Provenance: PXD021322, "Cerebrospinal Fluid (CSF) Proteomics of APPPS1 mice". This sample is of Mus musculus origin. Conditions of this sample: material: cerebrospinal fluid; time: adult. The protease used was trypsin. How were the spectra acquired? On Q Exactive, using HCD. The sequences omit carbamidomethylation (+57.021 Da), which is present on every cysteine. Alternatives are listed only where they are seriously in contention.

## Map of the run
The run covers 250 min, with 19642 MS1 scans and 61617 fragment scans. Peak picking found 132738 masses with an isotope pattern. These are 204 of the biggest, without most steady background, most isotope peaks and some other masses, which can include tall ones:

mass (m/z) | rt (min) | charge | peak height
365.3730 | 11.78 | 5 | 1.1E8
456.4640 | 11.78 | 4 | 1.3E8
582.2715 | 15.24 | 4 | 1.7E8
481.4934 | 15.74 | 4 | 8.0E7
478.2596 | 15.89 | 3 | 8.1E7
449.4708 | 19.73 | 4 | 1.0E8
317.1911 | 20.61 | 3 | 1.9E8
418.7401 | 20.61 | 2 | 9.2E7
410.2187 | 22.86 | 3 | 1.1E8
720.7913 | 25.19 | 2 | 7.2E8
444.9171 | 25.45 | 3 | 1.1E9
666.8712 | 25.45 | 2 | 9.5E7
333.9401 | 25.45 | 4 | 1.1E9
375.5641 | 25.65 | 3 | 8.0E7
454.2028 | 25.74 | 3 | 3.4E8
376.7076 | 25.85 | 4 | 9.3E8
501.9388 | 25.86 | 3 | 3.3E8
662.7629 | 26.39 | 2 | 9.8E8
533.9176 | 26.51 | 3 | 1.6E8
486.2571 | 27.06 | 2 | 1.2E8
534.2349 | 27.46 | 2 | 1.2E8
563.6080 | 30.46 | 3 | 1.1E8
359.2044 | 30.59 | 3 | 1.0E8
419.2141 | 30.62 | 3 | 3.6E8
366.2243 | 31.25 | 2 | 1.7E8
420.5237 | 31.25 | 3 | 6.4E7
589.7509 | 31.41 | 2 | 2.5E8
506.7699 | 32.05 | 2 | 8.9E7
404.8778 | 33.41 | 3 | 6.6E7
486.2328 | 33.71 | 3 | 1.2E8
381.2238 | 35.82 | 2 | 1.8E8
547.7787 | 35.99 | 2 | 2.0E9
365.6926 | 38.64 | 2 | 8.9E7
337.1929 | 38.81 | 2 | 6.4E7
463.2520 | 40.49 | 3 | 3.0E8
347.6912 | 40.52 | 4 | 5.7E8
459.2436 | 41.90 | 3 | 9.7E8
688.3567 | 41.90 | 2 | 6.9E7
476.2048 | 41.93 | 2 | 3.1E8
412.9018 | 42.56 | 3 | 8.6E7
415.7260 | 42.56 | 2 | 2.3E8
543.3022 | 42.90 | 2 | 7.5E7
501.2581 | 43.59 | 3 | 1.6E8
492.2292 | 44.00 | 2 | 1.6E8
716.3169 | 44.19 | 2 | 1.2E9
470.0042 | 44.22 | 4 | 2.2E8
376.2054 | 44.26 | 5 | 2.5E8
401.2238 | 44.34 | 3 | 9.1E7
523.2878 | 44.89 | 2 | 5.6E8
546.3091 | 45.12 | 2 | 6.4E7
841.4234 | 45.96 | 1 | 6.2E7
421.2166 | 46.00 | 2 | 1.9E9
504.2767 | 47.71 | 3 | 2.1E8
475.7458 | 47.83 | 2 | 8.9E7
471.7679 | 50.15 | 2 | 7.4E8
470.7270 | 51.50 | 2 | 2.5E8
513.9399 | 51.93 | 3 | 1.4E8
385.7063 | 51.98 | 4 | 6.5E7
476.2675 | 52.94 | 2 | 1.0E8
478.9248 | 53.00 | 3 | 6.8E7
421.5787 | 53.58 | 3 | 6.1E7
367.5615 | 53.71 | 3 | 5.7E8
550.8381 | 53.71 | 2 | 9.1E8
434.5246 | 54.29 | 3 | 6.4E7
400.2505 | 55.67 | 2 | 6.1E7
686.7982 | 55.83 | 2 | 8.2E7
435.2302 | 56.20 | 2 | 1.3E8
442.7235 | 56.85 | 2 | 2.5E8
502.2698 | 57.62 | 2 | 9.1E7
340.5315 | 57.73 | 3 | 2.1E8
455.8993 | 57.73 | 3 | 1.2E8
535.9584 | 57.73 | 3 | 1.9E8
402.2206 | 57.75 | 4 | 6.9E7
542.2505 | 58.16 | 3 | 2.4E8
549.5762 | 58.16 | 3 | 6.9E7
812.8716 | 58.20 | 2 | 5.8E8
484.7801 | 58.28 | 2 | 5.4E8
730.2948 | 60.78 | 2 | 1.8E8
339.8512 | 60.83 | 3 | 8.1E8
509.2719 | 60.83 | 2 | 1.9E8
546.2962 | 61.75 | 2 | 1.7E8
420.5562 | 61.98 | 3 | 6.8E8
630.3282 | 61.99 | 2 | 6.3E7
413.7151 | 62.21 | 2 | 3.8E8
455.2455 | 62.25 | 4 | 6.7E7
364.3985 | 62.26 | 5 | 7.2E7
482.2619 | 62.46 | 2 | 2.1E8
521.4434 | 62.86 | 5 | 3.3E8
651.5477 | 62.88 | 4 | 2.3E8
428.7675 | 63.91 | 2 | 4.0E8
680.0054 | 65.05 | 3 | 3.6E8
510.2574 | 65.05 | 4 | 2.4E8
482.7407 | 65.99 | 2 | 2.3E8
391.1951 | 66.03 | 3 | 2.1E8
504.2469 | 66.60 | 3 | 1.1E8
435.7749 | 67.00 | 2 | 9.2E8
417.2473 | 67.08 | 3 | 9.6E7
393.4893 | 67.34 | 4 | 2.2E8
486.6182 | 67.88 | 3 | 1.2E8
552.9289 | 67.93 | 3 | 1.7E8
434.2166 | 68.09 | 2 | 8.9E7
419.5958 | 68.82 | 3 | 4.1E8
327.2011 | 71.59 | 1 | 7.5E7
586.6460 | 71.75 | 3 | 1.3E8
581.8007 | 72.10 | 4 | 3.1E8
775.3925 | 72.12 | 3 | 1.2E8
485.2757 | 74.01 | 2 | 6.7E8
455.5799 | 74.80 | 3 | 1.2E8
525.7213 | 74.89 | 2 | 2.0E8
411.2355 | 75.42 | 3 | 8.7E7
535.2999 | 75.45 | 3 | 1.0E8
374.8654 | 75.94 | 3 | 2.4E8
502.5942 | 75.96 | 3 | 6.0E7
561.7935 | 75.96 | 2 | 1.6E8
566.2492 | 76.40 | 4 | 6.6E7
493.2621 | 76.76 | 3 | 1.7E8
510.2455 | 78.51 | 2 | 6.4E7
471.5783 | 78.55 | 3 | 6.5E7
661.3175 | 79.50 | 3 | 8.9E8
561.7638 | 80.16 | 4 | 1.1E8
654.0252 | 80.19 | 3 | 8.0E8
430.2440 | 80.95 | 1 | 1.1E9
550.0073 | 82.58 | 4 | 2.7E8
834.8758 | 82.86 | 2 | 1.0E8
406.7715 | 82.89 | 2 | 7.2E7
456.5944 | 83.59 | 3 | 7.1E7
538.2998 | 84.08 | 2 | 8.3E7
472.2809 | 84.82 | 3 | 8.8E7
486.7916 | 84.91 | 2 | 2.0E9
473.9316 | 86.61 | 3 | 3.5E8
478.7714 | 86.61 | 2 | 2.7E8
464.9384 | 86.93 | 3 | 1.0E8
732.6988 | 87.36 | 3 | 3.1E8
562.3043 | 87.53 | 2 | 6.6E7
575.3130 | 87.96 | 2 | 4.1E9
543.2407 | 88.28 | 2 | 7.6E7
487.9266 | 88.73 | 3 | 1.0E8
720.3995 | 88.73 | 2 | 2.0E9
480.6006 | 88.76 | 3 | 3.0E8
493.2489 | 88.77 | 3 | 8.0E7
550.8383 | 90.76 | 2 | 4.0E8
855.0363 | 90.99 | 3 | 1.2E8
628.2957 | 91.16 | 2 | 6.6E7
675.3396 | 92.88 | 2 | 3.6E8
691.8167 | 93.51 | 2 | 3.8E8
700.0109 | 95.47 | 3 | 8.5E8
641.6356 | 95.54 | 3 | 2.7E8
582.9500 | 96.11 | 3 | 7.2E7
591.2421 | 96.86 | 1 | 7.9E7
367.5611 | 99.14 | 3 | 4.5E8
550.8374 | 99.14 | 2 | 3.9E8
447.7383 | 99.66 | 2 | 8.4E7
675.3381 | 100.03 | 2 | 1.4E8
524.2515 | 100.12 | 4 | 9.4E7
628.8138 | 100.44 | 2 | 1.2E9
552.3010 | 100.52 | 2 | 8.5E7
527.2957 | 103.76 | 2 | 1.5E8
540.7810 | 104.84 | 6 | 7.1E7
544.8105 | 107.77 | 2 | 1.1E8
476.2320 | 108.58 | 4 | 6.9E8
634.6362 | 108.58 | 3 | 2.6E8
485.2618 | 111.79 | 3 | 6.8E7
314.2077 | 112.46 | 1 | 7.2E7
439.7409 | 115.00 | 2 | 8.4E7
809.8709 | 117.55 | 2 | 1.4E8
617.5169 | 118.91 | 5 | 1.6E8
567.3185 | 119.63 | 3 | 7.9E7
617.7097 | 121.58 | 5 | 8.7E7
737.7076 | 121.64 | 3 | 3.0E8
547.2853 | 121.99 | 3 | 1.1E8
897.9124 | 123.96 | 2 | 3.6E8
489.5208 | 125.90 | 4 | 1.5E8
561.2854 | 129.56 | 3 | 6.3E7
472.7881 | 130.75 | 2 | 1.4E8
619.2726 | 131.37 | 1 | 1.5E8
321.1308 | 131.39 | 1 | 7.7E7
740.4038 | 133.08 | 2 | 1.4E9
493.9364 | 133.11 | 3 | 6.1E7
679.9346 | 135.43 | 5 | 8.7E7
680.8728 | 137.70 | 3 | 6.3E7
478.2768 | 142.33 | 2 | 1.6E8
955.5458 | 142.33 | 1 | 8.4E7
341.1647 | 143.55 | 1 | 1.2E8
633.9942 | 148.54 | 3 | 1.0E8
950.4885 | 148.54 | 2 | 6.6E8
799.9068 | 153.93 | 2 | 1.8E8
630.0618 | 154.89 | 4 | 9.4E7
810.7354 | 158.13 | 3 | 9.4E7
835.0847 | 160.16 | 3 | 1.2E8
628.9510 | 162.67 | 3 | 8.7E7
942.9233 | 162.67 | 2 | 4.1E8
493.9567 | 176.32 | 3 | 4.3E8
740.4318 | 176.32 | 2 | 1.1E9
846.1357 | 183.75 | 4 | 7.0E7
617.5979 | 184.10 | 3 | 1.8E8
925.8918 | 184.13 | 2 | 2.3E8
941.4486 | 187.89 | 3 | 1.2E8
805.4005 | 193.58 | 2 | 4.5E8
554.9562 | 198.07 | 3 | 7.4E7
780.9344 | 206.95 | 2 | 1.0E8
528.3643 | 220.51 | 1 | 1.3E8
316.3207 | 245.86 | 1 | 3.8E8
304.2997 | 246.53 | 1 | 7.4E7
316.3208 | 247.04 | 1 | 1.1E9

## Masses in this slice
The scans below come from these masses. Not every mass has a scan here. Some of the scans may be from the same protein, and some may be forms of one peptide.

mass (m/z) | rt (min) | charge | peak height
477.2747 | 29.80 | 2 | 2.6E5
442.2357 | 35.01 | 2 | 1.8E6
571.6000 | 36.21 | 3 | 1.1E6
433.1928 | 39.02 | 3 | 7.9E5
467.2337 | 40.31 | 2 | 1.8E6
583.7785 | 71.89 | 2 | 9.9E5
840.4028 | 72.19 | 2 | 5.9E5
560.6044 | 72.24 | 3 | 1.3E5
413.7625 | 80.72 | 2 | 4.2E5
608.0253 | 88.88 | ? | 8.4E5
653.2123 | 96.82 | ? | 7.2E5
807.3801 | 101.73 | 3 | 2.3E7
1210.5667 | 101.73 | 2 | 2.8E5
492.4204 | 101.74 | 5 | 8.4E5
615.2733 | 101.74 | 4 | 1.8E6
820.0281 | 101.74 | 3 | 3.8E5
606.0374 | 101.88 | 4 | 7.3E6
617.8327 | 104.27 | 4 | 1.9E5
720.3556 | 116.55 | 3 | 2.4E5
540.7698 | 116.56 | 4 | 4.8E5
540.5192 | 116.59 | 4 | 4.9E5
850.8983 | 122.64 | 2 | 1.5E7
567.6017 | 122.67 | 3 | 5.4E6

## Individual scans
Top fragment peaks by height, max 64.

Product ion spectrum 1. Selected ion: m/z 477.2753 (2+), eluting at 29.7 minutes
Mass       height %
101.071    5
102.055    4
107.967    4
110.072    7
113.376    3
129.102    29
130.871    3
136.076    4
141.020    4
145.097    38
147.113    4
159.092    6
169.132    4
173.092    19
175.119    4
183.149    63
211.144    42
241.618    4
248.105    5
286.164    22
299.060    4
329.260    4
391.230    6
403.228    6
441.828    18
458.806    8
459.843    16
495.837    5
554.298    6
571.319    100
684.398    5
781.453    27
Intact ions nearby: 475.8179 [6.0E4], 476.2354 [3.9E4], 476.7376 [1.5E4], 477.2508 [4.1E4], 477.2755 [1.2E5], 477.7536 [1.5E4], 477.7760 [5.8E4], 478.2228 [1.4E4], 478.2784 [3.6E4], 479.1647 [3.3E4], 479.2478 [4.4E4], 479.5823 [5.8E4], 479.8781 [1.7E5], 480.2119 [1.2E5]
Fragment matches:
imm(Q): 101.071
y1-H2O: 129.102
a2: 145.097
y1: 147.113
b2: 173.092
PL-CO internal: 183.149
PL internal: 211.144
y6^2+: 286.164
y8^2+: 391.230
y4: 403.228
y6-NH3: 554.298
y6: 571.319
y7: 684.398
y8: 781.453
Possible peptides:
1) TAPLPAAGQK [almost certain]

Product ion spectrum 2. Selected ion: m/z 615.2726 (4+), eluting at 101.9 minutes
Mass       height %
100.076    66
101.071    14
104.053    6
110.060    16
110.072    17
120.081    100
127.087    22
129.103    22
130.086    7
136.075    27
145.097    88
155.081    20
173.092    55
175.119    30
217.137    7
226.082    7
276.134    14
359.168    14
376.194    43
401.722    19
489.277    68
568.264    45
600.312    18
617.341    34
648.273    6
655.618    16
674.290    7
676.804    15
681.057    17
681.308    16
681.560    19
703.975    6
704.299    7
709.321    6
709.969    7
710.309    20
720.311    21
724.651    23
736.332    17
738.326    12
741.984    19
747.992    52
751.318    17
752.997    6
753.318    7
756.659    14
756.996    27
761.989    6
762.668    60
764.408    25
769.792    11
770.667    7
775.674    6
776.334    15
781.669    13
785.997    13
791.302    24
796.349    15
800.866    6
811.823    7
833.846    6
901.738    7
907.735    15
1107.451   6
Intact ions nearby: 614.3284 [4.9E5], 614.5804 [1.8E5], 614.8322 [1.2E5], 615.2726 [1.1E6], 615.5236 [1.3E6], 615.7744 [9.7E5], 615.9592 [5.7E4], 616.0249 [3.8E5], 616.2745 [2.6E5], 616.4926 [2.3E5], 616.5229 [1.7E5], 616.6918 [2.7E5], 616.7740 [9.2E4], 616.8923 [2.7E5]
Fragment matches:
imm(Q): 101.071
imm(F): 120.081
imm(Y): 136.075
a2: 145.097
b2-H2O: 155.081
b2: 173.092
y1: 175.119
FQ internal: 276.134
y3-NH3: 359.168
y3: 376.194
y4: 489.277
y5-NH3: 600.312
y5: 617.341
y18^3+: 724.651
y19^3+: 762.668
y6: 764.408
b14^2+: 791.302
y20^3+: 796.349
Possible peptides:
1) ATNYNRGDQSTDYGIFQINSR plus a calcium ion in place of two protons (+37.947 Da), site not determined [about even]

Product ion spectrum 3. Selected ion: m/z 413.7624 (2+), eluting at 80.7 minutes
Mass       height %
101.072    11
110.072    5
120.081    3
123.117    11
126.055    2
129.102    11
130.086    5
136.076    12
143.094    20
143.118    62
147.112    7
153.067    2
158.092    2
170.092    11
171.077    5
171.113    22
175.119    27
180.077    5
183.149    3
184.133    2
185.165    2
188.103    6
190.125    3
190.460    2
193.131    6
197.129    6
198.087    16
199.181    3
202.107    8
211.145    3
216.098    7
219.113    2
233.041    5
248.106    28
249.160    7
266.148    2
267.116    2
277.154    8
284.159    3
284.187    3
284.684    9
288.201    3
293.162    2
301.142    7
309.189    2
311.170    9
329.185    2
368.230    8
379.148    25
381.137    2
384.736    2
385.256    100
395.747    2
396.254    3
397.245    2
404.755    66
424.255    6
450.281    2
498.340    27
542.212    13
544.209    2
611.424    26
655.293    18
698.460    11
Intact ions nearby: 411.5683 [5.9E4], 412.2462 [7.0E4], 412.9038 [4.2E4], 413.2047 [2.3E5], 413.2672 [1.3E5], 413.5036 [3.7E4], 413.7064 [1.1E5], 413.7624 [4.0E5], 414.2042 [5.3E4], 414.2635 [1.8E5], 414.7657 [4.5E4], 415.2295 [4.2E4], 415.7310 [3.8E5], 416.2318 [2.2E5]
Fragment matches:
a1: 101.072
y1-NH3: 158.092
y1: 175.119
IP-CO internal: 183.149
a2: 188.103
b2-H2O: 198.087
IP internal: 211.145
b2: 216.098
y2: 288.201
b3-H2O: 311.170
b3: 329.185
y3-NH3: 368.230
y3: 385.256
precursor-H2O^2+: 404.755
b4-H2O: 424.255
y4: 498.340
y5: 611.424
y6: 698.460
Possible peptides:
1) QSIIPLR [highly likely]

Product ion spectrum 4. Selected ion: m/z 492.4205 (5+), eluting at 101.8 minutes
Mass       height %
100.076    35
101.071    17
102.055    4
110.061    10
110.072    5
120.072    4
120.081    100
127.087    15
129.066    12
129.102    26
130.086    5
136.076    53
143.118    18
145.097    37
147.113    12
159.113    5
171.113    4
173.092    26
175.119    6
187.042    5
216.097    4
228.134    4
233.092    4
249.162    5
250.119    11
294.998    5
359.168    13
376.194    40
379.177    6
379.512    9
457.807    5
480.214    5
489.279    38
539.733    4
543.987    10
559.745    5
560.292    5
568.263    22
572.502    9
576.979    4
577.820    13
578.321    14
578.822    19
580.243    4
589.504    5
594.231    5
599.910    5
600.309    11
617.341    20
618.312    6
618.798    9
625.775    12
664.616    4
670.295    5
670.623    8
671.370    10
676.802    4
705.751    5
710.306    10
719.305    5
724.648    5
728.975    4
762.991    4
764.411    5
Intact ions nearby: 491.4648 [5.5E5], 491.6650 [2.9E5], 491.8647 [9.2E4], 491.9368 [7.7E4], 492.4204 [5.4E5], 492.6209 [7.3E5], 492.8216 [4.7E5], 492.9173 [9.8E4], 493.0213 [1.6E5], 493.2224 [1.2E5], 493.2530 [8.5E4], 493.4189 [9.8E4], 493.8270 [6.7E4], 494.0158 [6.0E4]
Fragment matches:
imm(Q): 101.071
imm(F): 120.081
imm(Y): 136.076
GI-CO internal: 143.118
a2: 145.097
GI internal: 171.113
b2: 173.092
y1: 175.119
TN internal: 216.097
IN internal: 228.134
y3-NH3: 359.168
y3: 376.194
y4: 489.279
y5-NH3: 600.309
y5: 617.341
y10^2+: 625.775
y17^3+: 670.295
y18^3+: 724.648
y6: 764.411
Possible peptides:
1) ATNYNRGDQSTDYGIFQINSR and a calcium ion in place of two protons (+37.947 Da), position not fixed by the fragments [about even]

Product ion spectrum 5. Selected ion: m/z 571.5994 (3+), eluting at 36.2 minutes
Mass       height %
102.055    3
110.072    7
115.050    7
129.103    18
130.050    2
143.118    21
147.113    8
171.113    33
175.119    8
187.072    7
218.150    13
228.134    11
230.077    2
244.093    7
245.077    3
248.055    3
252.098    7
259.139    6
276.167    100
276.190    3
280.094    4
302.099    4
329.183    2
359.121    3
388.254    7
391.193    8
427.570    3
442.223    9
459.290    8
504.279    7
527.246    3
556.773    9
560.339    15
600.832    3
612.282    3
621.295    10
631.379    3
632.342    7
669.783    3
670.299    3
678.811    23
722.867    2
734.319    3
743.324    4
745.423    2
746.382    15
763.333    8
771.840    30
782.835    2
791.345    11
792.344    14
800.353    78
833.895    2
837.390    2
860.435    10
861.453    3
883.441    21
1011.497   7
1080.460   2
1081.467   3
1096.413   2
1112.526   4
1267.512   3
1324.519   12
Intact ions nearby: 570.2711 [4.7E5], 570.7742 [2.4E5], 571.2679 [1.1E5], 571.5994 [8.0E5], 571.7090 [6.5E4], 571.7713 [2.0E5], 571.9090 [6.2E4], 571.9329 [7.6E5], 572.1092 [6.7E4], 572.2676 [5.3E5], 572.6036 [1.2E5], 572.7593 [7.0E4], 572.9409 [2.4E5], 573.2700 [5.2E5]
Fragment matches:
imm(E): 102.055
imm(H): 110.072
GG internal: 115.050
a2: 143.118
b2: 171.113
y1: 175.119
GE internal: 187.072
b3: 228.134
GGE internal: 244.093
ED internal: 245.077
y2-NH3: 259.139
y2: 276.167
GED internal: 302.099
GGED internal: 359.121
y3: 391.193
y7^2+: 442.223
y4: 504.279
y9^2+: 556.773
y10-H2O^2+: 612.282
y10^2+: 621.295
y5: 632.342
y11-NH3^2+: 670.299
y11^2+: 678.811
y12-H2O^2+: 734.319
y12^2+: 743.324
y6: 746.382
y13-NH3^2+: 763.333
y13^2+: 771.840
y14-H2O^2+: 791.345
y14^2+: 800.353
y7: 883.441
y8: 1011.497
b10: 1081.467
y9: 1112.526
Possible peptides:
1) LGGEDETQHNQLDTR [almost certain]

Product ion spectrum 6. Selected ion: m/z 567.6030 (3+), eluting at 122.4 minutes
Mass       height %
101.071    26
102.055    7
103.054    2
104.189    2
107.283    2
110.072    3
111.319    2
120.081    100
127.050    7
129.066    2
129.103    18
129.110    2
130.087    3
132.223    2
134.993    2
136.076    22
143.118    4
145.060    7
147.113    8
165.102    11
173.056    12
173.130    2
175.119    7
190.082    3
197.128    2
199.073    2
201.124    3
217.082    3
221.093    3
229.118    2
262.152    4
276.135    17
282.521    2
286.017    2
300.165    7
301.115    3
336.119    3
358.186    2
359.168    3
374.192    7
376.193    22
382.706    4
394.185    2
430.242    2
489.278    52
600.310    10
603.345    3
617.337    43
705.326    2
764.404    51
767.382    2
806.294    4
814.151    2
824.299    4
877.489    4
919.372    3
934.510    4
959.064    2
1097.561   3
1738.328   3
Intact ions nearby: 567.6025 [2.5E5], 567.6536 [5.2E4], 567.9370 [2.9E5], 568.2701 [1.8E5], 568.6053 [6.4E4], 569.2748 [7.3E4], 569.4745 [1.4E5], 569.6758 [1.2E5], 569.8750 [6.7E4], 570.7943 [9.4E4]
Fragment matches:
imm(Q): 101.071
imm(F): 120.081
imm(Y): 136.076
a2: 145.060
b2: 173.056
y1: 175.119
TD-H2O internal: 199.073
TD internal: 217.082
YG internal: 221.093
y2: 262.152
FQ internal: 276.135
y5-H2O^2+: 300.165
b3: 301.115
DYG internal: 336.119
y3-H2O: 358.186
y3-NH3: 359.168
y6-NH3^2+: 374.192
y3: 376.193
y6^2+: 382.706
y7-H2O^2+: 430.242
y4: 489.278
y5-NH3: 600.310
y5: 617.337
y6: 764.404
b8-H2O: 806.294
b8: 824.299
y7: 877.489
b9-H2O: 919.372
y8: 934.510
Possible peptides:
1) GDQSTDYGIFQINSR [almost certain]

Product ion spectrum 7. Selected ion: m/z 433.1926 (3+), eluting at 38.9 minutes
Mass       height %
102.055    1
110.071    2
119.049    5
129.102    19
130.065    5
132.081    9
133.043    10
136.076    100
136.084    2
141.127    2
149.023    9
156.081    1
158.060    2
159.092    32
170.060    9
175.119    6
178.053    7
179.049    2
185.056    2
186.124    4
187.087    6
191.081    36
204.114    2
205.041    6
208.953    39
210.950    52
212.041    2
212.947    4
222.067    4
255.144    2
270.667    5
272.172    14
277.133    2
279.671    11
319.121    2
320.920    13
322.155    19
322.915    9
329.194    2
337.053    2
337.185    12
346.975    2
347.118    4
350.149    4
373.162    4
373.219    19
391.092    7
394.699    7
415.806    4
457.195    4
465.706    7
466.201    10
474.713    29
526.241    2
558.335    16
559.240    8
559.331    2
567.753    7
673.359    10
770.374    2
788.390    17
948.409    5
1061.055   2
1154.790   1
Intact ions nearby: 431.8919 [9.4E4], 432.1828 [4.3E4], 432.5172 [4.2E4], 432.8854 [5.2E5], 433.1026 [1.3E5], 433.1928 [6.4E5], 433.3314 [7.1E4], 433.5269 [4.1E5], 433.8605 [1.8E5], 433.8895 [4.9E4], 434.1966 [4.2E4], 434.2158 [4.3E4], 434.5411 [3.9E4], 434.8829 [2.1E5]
Fragment matches:
imm(C(cam)): 133.043
imm(Y): 136.076
imm(W): 159.092
y1: 175.119
GK internal: 186.124
y2-NH3: 255.144
y5-H2O^2+: 270.667
y2: 272.172
y5^2+: 279.671
WC-CO internal: 319.121
a2: 322.155
y6^2+: 337.185
WC internal: 347.118
b2: 350.149
y3: 373.219
CN[+0.9840]D internal: 391.092
y7^2+: 394.699
y8-H2O^2+: 465.706
y8-NH3^2+: 466.201
y8^2+: 474.713
y5: 558.335
y9-NH3^2+: 559.240
y9^2+: 567.753
y6: 673.359
y7-H2O: 770.374
y7: 788.390
Possible peptides:
1) YWCN[+0.9840]DGKTPR [almost certain]

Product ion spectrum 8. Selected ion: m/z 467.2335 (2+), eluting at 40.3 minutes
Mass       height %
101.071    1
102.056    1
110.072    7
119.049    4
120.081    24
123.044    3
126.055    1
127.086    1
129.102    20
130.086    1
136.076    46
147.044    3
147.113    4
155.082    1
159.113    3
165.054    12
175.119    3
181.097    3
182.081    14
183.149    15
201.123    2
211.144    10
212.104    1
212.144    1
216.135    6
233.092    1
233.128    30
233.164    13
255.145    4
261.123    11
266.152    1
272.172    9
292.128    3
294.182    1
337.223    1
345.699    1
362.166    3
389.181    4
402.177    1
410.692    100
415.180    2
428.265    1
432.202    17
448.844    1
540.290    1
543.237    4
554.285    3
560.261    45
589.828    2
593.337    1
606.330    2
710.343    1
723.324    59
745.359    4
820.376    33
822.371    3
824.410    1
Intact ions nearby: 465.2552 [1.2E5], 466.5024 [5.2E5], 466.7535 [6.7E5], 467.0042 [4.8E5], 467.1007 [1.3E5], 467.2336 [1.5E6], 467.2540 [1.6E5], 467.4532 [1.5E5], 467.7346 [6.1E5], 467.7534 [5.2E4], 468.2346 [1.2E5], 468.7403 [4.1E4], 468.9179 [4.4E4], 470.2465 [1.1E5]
Fragment matches:
imm(Q): 101.071
imm(Y): 136.076
y1: 175.119
a2: 183.149
b2: 211.144
PY-CO internal: 233.128
y2-NH3: 255.145
PY internal: 261.123
y2: 272.172
YQ internal: 292.128
y5^2+: 362.166
PYQ internal: 389.181
y6-NH3^2+: 402.177
y6^2+: 410.692
y3-NH3: 415.180
y3: 432.202
y4-NH3: 543.237
y4: 560.261
y5: 723.324
y6: 820.376
Possible peptides:
1) LPYQCPR [almost certain]

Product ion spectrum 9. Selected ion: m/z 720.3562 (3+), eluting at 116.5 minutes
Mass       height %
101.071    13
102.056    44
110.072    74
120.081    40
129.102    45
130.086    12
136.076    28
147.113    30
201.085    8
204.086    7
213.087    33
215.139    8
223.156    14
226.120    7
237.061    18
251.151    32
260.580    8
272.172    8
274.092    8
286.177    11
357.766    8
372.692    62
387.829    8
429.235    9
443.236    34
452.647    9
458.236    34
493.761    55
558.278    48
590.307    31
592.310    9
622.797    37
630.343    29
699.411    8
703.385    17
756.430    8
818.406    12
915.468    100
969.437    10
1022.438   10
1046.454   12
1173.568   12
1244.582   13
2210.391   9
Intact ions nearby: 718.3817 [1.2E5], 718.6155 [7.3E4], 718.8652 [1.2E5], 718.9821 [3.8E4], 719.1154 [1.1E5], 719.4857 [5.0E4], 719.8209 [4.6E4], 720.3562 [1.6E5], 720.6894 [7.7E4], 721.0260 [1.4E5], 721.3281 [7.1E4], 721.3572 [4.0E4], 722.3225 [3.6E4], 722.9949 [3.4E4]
Fragment matches:
imm(Q): 101.071
imm(E): 102.056
imm(H): 110.072
imm(F): 120.081
PD internal: 213.087
a2: 223.156
b2: 251.151
y2: 272.172
b6^2+: 372.692
b7^2+: 429.235
y4: 443.236
y8^2+: 458.236
b8^2+: 493.761
b9^2+: 558.278
y5: 590.307
b10^2+: 622.797
y6: 703.385
y7: 818.406
y8: 915.468
y10: 1173.568
b10: 1244.582
Possible peptides:
1) HLQLHDLEEEPDLFGNPR [almost certain]

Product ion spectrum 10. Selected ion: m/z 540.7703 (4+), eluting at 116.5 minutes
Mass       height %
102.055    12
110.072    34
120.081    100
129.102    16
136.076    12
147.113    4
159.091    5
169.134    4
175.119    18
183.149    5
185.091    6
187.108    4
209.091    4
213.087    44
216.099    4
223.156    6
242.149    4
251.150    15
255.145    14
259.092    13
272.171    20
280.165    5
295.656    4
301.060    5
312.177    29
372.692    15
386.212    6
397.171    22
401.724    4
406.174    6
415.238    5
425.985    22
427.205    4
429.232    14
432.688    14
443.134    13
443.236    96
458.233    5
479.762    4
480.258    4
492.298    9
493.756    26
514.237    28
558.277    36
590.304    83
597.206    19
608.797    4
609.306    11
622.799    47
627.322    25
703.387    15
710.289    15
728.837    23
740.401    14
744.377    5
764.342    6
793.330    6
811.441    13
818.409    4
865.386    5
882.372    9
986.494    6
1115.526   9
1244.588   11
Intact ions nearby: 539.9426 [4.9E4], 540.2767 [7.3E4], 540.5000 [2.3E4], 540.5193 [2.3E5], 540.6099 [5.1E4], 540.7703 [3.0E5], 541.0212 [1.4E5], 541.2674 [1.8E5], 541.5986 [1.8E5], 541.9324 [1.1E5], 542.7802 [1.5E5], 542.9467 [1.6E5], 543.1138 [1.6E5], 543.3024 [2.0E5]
Fragment matches:
imm(E): 102.055
imm(H): 110.072
imm(F): 120.081
y1: 175.119
PD-CO internal: 185.091
PD internal: 213.087
a2: 223.156
LQ internal: 242.149
b2: 251.150
y2-NH3: 255.145
EE internal: 259.092
y2: 272.171
y5^2+: 295.656
b6^2+: 372.692
y3: 386.212
b7^2+: 429.232
y4: 443.236
y8^2+: 458.233
b4: 492.298
b8^2+: 493.756
y9-NH3^2+: 514.237
b9^2+: 558.277
y5: 590.304
b10^2+: 622.799
y6: 703.387
b12^2+: 728.837
b6: 744.377
y7: 818.409
b8: 986.494
b10: 1244.588
Possible peptides:
1) HLQLHDLEEEPDLFGNPR at M+1 [almost certain]

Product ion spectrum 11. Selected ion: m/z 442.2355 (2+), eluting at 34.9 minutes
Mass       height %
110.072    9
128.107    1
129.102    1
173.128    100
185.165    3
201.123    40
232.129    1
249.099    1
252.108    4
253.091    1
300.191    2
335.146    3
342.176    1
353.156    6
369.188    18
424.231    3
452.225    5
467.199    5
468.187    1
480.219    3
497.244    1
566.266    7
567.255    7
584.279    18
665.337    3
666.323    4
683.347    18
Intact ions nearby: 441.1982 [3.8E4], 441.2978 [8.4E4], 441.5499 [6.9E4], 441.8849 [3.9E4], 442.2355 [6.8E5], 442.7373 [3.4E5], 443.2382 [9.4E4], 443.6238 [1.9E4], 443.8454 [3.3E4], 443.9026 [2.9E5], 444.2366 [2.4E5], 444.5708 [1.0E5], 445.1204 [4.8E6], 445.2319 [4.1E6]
Fragment matches:
imm(H): 110.072
a2: 173.128
b2: 201.123
y2: 232.129
HN internal: 252.108
b3: 300.191
SQH-H2O internal: 335.146
y6^2+: 342.176
SQH internal: 353.156
y3: 369.188
VSQH internal: 452.225
SQHN internal: 467.199
y4-NH3: 480.219
y4: 497.244
y5-H2O: 566.266
y5-NH3: 567.255
y5: 584.279
y6-H2O: 665.337
y6-NH3: 666.323
y6: 683.347
Possible peptides:
1) SLVSQHNV [almost certain]

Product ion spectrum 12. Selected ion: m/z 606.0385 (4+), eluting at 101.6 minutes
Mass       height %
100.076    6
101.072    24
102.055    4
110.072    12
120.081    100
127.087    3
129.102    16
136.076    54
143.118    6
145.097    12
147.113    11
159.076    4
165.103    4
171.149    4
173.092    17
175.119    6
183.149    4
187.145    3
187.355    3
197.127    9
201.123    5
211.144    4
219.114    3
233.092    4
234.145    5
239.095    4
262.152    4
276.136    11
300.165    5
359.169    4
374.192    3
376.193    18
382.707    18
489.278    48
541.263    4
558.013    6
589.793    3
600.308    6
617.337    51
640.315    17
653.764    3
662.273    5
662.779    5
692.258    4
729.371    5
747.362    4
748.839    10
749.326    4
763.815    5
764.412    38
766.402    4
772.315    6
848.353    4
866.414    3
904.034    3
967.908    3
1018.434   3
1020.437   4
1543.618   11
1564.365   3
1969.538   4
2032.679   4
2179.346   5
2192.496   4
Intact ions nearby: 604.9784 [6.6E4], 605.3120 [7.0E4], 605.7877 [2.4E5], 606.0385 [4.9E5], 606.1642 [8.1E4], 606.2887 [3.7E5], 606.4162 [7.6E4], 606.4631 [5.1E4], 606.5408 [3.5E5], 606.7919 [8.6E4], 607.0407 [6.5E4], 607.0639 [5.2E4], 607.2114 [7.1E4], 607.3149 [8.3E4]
Fragment matches:
imm(Q): 101.072
imm(F): 120.081
imm(Y): 136.076
a2: 145.097
b2: 173.092
y1: 175.119
y2: 262.152
FQ internal: 276.136
y5-H2O^2+: 300.165
y3-NH3: 359.169
y6-NH3^2+: 374.192
y3: 376.193
y6^2+: 382.707
y4: 489.278
y5-NH3: 600.308
y5: 617.337
b12-NH3^2+: 653.764
b12^2+: 662.273
b12^2+ isotope: 662.779
b14-NH3^2+: 763.815
y6: 764.412
b14^2+: 772.315
b9: 1020.437
b14: 1543.618
Possible peptides:
1) ATNYNRGDQSTDYGIFQINSR at M+1 [almost certain]

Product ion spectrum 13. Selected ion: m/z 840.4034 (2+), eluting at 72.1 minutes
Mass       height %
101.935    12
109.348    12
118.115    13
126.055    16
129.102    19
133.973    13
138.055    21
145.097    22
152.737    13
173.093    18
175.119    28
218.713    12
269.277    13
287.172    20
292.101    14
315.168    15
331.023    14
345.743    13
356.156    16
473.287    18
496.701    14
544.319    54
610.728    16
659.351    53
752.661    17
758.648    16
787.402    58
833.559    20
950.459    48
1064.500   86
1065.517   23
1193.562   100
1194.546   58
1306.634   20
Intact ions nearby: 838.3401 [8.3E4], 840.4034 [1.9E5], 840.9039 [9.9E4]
Fragment matches:
a2: 145.097
b2: 173.093
y1: 175.119
SGGI internal: 315.168
b5-H2O: 356.156
y4: 473.287
y5: 544.319
y6: 659.351
y7: 787.402
y8: 950.459
y9: 1064.500
y10: 1193.562
y11: 1306.634
Possible peptides:
1) TASGGIENYQDAAQVR [almost certain]

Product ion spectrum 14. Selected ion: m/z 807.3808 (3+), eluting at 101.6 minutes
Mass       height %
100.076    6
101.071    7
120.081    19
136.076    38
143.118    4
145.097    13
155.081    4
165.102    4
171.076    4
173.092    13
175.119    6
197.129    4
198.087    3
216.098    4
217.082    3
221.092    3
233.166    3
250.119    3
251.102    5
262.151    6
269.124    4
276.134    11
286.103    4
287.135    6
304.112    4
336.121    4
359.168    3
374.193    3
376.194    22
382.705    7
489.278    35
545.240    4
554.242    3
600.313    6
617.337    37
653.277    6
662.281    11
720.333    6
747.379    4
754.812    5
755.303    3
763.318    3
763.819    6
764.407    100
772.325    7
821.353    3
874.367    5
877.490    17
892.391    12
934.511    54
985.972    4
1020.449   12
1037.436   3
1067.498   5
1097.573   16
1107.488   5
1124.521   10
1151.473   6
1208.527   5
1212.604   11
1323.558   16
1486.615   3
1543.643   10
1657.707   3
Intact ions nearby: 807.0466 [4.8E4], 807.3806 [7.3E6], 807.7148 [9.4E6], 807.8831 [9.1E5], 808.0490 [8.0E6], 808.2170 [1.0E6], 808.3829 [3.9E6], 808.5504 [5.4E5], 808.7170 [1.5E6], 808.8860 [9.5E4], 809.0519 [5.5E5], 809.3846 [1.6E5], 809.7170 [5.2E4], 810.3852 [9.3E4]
Compared with scan 6, this peptide measures about 719.33 Da heavier. The peaks in common include that scan's y2, y3, y4, y5, y6, y6^2+, y7 and y8. Moved by the same mass: that scan's b2 to 892.391 (b8 here), b3 to 1020.449 (b9 here), b8 to 1543.643 (b14 here).
Fragment matches:
imm(Q): 101.071
imm(F): 120.081
imm(Y): 136.076
a2: 145.097
b2-H2O: 155.081
b2: 173.092
y1: 175.119
TN-H2O internal: 198.087
TN internal: 216.098
TD internal: 217.082
YG internal: 221.092
y2: 262.151
b3-H2O: 269.124
FQ internal: 276.134
STD-H2O internal: 286.103
b3: 287.135
STD internal: 304.112
DYG internal: 336.121
y3-NH3: 359.168
y6-NH3^2+: 374.193
y3: 376.194
y6^2+: 382.705
y4: 489.278
b10-H2O^2+: 545.240
b10^2+: 554.242
y5-NH3: 600.313
y5: 617.337
b12-H2O^2+: 653.277
b12^2+: 662.281
y6-NH3: 747.379
b14-H2O^2+: 763.318
b14-H2O^2+ isotope: 763.819
y6: 764.407
b14^2+: 772.325
y7: 877.490
b8: 892.391
y8: 934.511
y17^2+: 985.972
b9: 1020.449
y18^2+: 1067.498
y9: 1097.573
b10: 1107.488
y19^2+: 1124.521
b11: 1208.527
y10: 1212.604
b12: 1323.558
b13: 1486.615
b14: 1543.643
Possible peptides:
1) ATNYNRGDQSTDYGIFQINSR [almost certain]

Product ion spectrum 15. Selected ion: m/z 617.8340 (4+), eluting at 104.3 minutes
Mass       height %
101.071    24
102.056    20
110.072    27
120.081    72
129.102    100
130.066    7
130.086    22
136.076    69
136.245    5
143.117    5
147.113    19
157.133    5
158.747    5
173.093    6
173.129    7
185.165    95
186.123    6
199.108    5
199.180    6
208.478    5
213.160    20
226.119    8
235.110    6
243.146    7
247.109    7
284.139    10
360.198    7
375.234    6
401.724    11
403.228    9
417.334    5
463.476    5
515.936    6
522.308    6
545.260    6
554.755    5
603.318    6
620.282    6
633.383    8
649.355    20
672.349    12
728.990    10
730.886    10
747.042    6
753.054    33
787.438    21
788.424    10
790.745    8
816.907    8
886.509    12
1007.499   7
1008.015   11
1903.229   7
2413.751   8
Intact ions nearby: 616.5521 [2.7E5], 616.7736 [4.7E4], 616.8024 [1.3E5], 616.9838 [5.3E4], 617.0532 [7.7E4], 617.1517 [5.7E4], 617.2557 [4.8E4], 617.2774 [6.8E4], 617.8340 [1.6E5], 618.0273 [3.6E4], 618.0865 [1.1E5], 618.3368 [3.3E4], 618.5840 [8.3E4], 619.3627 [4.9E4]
Fragment matches:
imm(Q): 101.071
imm(Y): 136.076
a2: 185.165
b2: 213.160
GGK internal: 243.146
y3: 360.198
y5: 603.318
y11^2+: 649.355
y12^2+: 730.886
y7: 787.438
y14^2+: 816.907
y8: 886.509
y18^2+: 1007.499
Possible peptides:
1) VIGGKPANVGDYPWQVAIKDGQR [highly likely]

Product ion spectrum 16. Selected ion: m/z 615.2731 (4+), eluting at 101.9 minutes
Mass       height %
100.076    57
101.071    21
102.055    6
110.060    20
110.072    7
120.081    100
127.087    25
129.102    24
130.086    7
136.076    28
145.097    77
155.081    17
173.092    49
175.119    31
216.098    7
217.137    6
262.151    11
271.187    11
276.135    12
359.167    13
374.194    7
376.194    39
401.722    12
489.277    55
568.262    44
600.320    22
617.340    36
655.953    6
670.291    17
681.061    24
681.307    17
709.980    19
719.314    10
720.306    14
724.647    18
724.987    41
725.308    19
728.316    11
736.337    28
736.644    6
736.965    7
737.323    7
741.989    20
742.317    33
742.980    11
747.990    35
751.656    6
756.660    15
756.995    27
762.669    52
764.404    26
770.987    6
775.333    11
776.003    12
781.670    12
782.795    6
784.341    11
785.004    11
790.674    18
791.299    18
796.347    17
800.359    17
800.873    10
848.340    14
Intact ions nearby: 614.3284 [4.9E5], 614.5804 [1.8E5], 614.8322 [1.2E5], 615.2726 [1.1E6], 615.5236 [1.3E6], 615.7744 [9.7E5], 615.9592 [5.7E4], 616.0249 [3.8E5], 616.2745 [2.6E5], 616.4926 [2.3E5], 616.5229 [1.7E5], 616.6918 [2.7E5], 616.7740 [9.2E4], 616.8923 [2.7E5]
Compared with scan 14, this peptide measures about 37.94 Da heavier. Recurring here: that scan's b2, y1, y2, y3, y4, y5 and y6. Moved by the same mass, divided by the ion's charge: that scan's b14^2+ to 791.299.
Fragment matches:
imm(Q): 101.071
imm(F): 120.081
imm(Y): 136.076
a2: 145.097
b2-H2O: 155.081
b2: 173.092
y1: 175.119
TN internal: 216.098
y2: 262.151
FQ internal: 276.135
y3-NH3: 359.167
y6-NH3^2+: 374.194
y3: 376.194
y4: 489.277
y5: 617.340
y17^3+: 670.291
y18^3+: 724.647
y18^3+ isotope: 724.987
y19^3+: 762.669
y6: 764.404
b14^2+: 791.299
y20^3+: 796.347
Possible peptides:
1) ATNYNRGDQSTDYGIFQINSR with a calcium ion in place of two protons (+37.947 Da); the site is not settled [highly likely]

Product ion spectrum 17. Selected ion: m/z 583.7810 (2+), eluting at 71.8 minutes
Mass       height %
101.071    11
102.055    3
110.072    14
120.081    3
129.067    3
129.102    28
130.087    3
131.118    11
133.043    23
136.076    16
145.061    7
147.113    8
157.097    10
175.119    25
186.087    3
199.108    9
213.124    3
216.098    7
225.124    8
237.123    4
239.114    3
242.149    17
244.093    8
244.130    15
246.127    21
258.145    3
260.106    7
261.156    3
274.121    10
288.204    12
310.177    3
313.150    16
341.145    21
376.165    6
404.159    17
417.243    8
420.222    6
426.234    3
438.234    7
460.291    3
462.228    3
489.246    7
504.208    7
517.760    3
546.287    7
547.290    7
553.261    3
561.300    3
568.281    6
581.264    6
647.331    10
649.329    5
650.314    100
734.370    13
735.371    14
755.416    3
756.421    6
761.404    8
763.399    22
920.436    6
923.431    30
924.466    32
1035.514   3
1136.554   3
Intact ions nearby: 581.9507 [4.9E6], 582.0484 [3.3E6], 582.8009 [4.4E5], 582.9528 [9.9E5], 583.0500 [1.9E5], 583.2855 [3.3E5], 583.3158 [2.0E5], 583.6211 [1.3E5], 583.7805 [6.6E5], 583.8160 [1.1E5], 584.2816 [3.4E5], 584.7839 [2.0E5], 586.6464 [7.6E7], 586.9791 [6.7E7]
Fragment matches:
imm(Q): 101.071
y1-H2O: 129.102
y1-NH3: 130.087
imm(C(cam)): 133.043
imm(Y): 136.076
b2: 145.061
y1: 147.113
b3: 244.130
y2: 310.177
PDQ internal: 341.145
a4: 376.165
b4: 404.159
y3-H2O: 420.222
y3: 438.234
PDQY internal: 504.208
y4: 553.261
y5: 650.314
y6: 763.399
y7: 923.431
Possible peptides:
1) SGVCIPDQYK [almost certain]

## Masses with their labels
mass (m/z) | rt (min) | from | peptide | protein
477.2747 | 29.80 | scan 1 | TAPLPAAGQK | Ids
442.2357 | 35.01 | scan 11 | SLVSQHNV | Cfi
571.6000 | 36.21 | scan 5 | LGGEDETQHNQLDTR | Adam22
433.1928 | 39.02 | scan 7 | YWCN[+0.9840]DGKTPR | Lyz2 (or a close relative)
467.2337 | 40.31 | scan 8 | LPYQCPR | Cfi
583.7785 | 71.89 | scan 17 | SGVCIPDQYK | Cfi
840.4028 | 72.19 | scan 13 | TASGGIENYQDAAQVR | Amy1
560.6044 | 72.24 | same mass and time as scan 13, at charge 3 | TASGGIENYQDAAQVR | Amy1
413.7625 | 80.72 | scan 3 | QSIIPLR | Adam22 (or a close relative)
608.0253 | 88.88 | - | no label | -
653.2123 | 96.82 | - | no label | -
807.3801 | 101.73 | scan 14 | ATNYNRGDQSTDYGIFQINSR | Lyz2
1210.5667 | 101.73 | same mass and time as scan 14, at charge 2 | ATNYNRGDQSTDYGIFQINSR | Lyz2
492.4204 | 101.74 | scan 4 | ATNYNRGDQSTDYGIFQINSR, carrying a calcium ion in place of two protons (+37.947 Da) at an undetermined site (only a guess) | Lyz2, if the peptide is right
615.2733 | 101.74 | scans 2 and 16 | ATNYNRGDQSTDYGIFQINSR with a calcium ion in place of two protons (+37.947 Da) (unlocalised) | Lyz2
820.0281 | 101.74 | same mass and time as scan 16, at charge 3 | ATNYNRGDQSTDYGIFQINSR, carrying a calcium ion in place of two protons (+37.947 Da) at an undetermined site | Lyz2
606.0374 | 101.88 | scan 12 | ATNYNRGDQSTDYGIFQINSR at M+1 | Lyz2
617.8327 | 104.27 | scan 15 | VIGGKPANVGDYPWQVAIKDGQR | Cfi
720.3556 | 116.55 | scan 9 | HLQLHDLEEEPDLFGNPR | Ids
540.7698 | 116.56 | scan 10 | HLQLHDLEEEPDLFGNPR at M+1 | Ids
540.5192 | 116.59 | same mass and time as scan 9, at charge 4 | HLQLHDLEEEPDLFGNPR | Ids
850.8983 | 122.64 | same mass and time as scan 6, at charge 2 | GDQSTDYGIFQINSR | Lyz2
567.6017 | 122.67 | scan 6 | GDQSTDYGIFQINSR | Lyz2

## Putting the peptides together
- Scans 1, 9 and 10: 2 peptides of Iduronate 2-sulfatase (Ids, Q08890). These scans cover residues 369-378 and 443-460 of its 552 residues.
- Scans 3 and 5: 2 peptides of Disintegrin and metalloproteinase domain-containing protein 22 (Adam22, Q9R1V6). These scans cover residues 46-52 and 57-71 of its 904 residues. 1 of the peptides could also come from a close relative.
- Scans 6, 7, 12, 14 and 16: 3 peptides of Lysozyme C-2 (Lyz2, P08905). These scans cover residues 60-90 of its 148 residues. 1 of the peptides could also come from a close relative. Scans 2 and 4 may belong here too.
- Scans 8, 11, 15 and 17: 4 peptides of Complement factor I (Cfi, Q61129). These scans cover residues 66-72, 273-282, 361-383 and 596-603 of its 603 residues.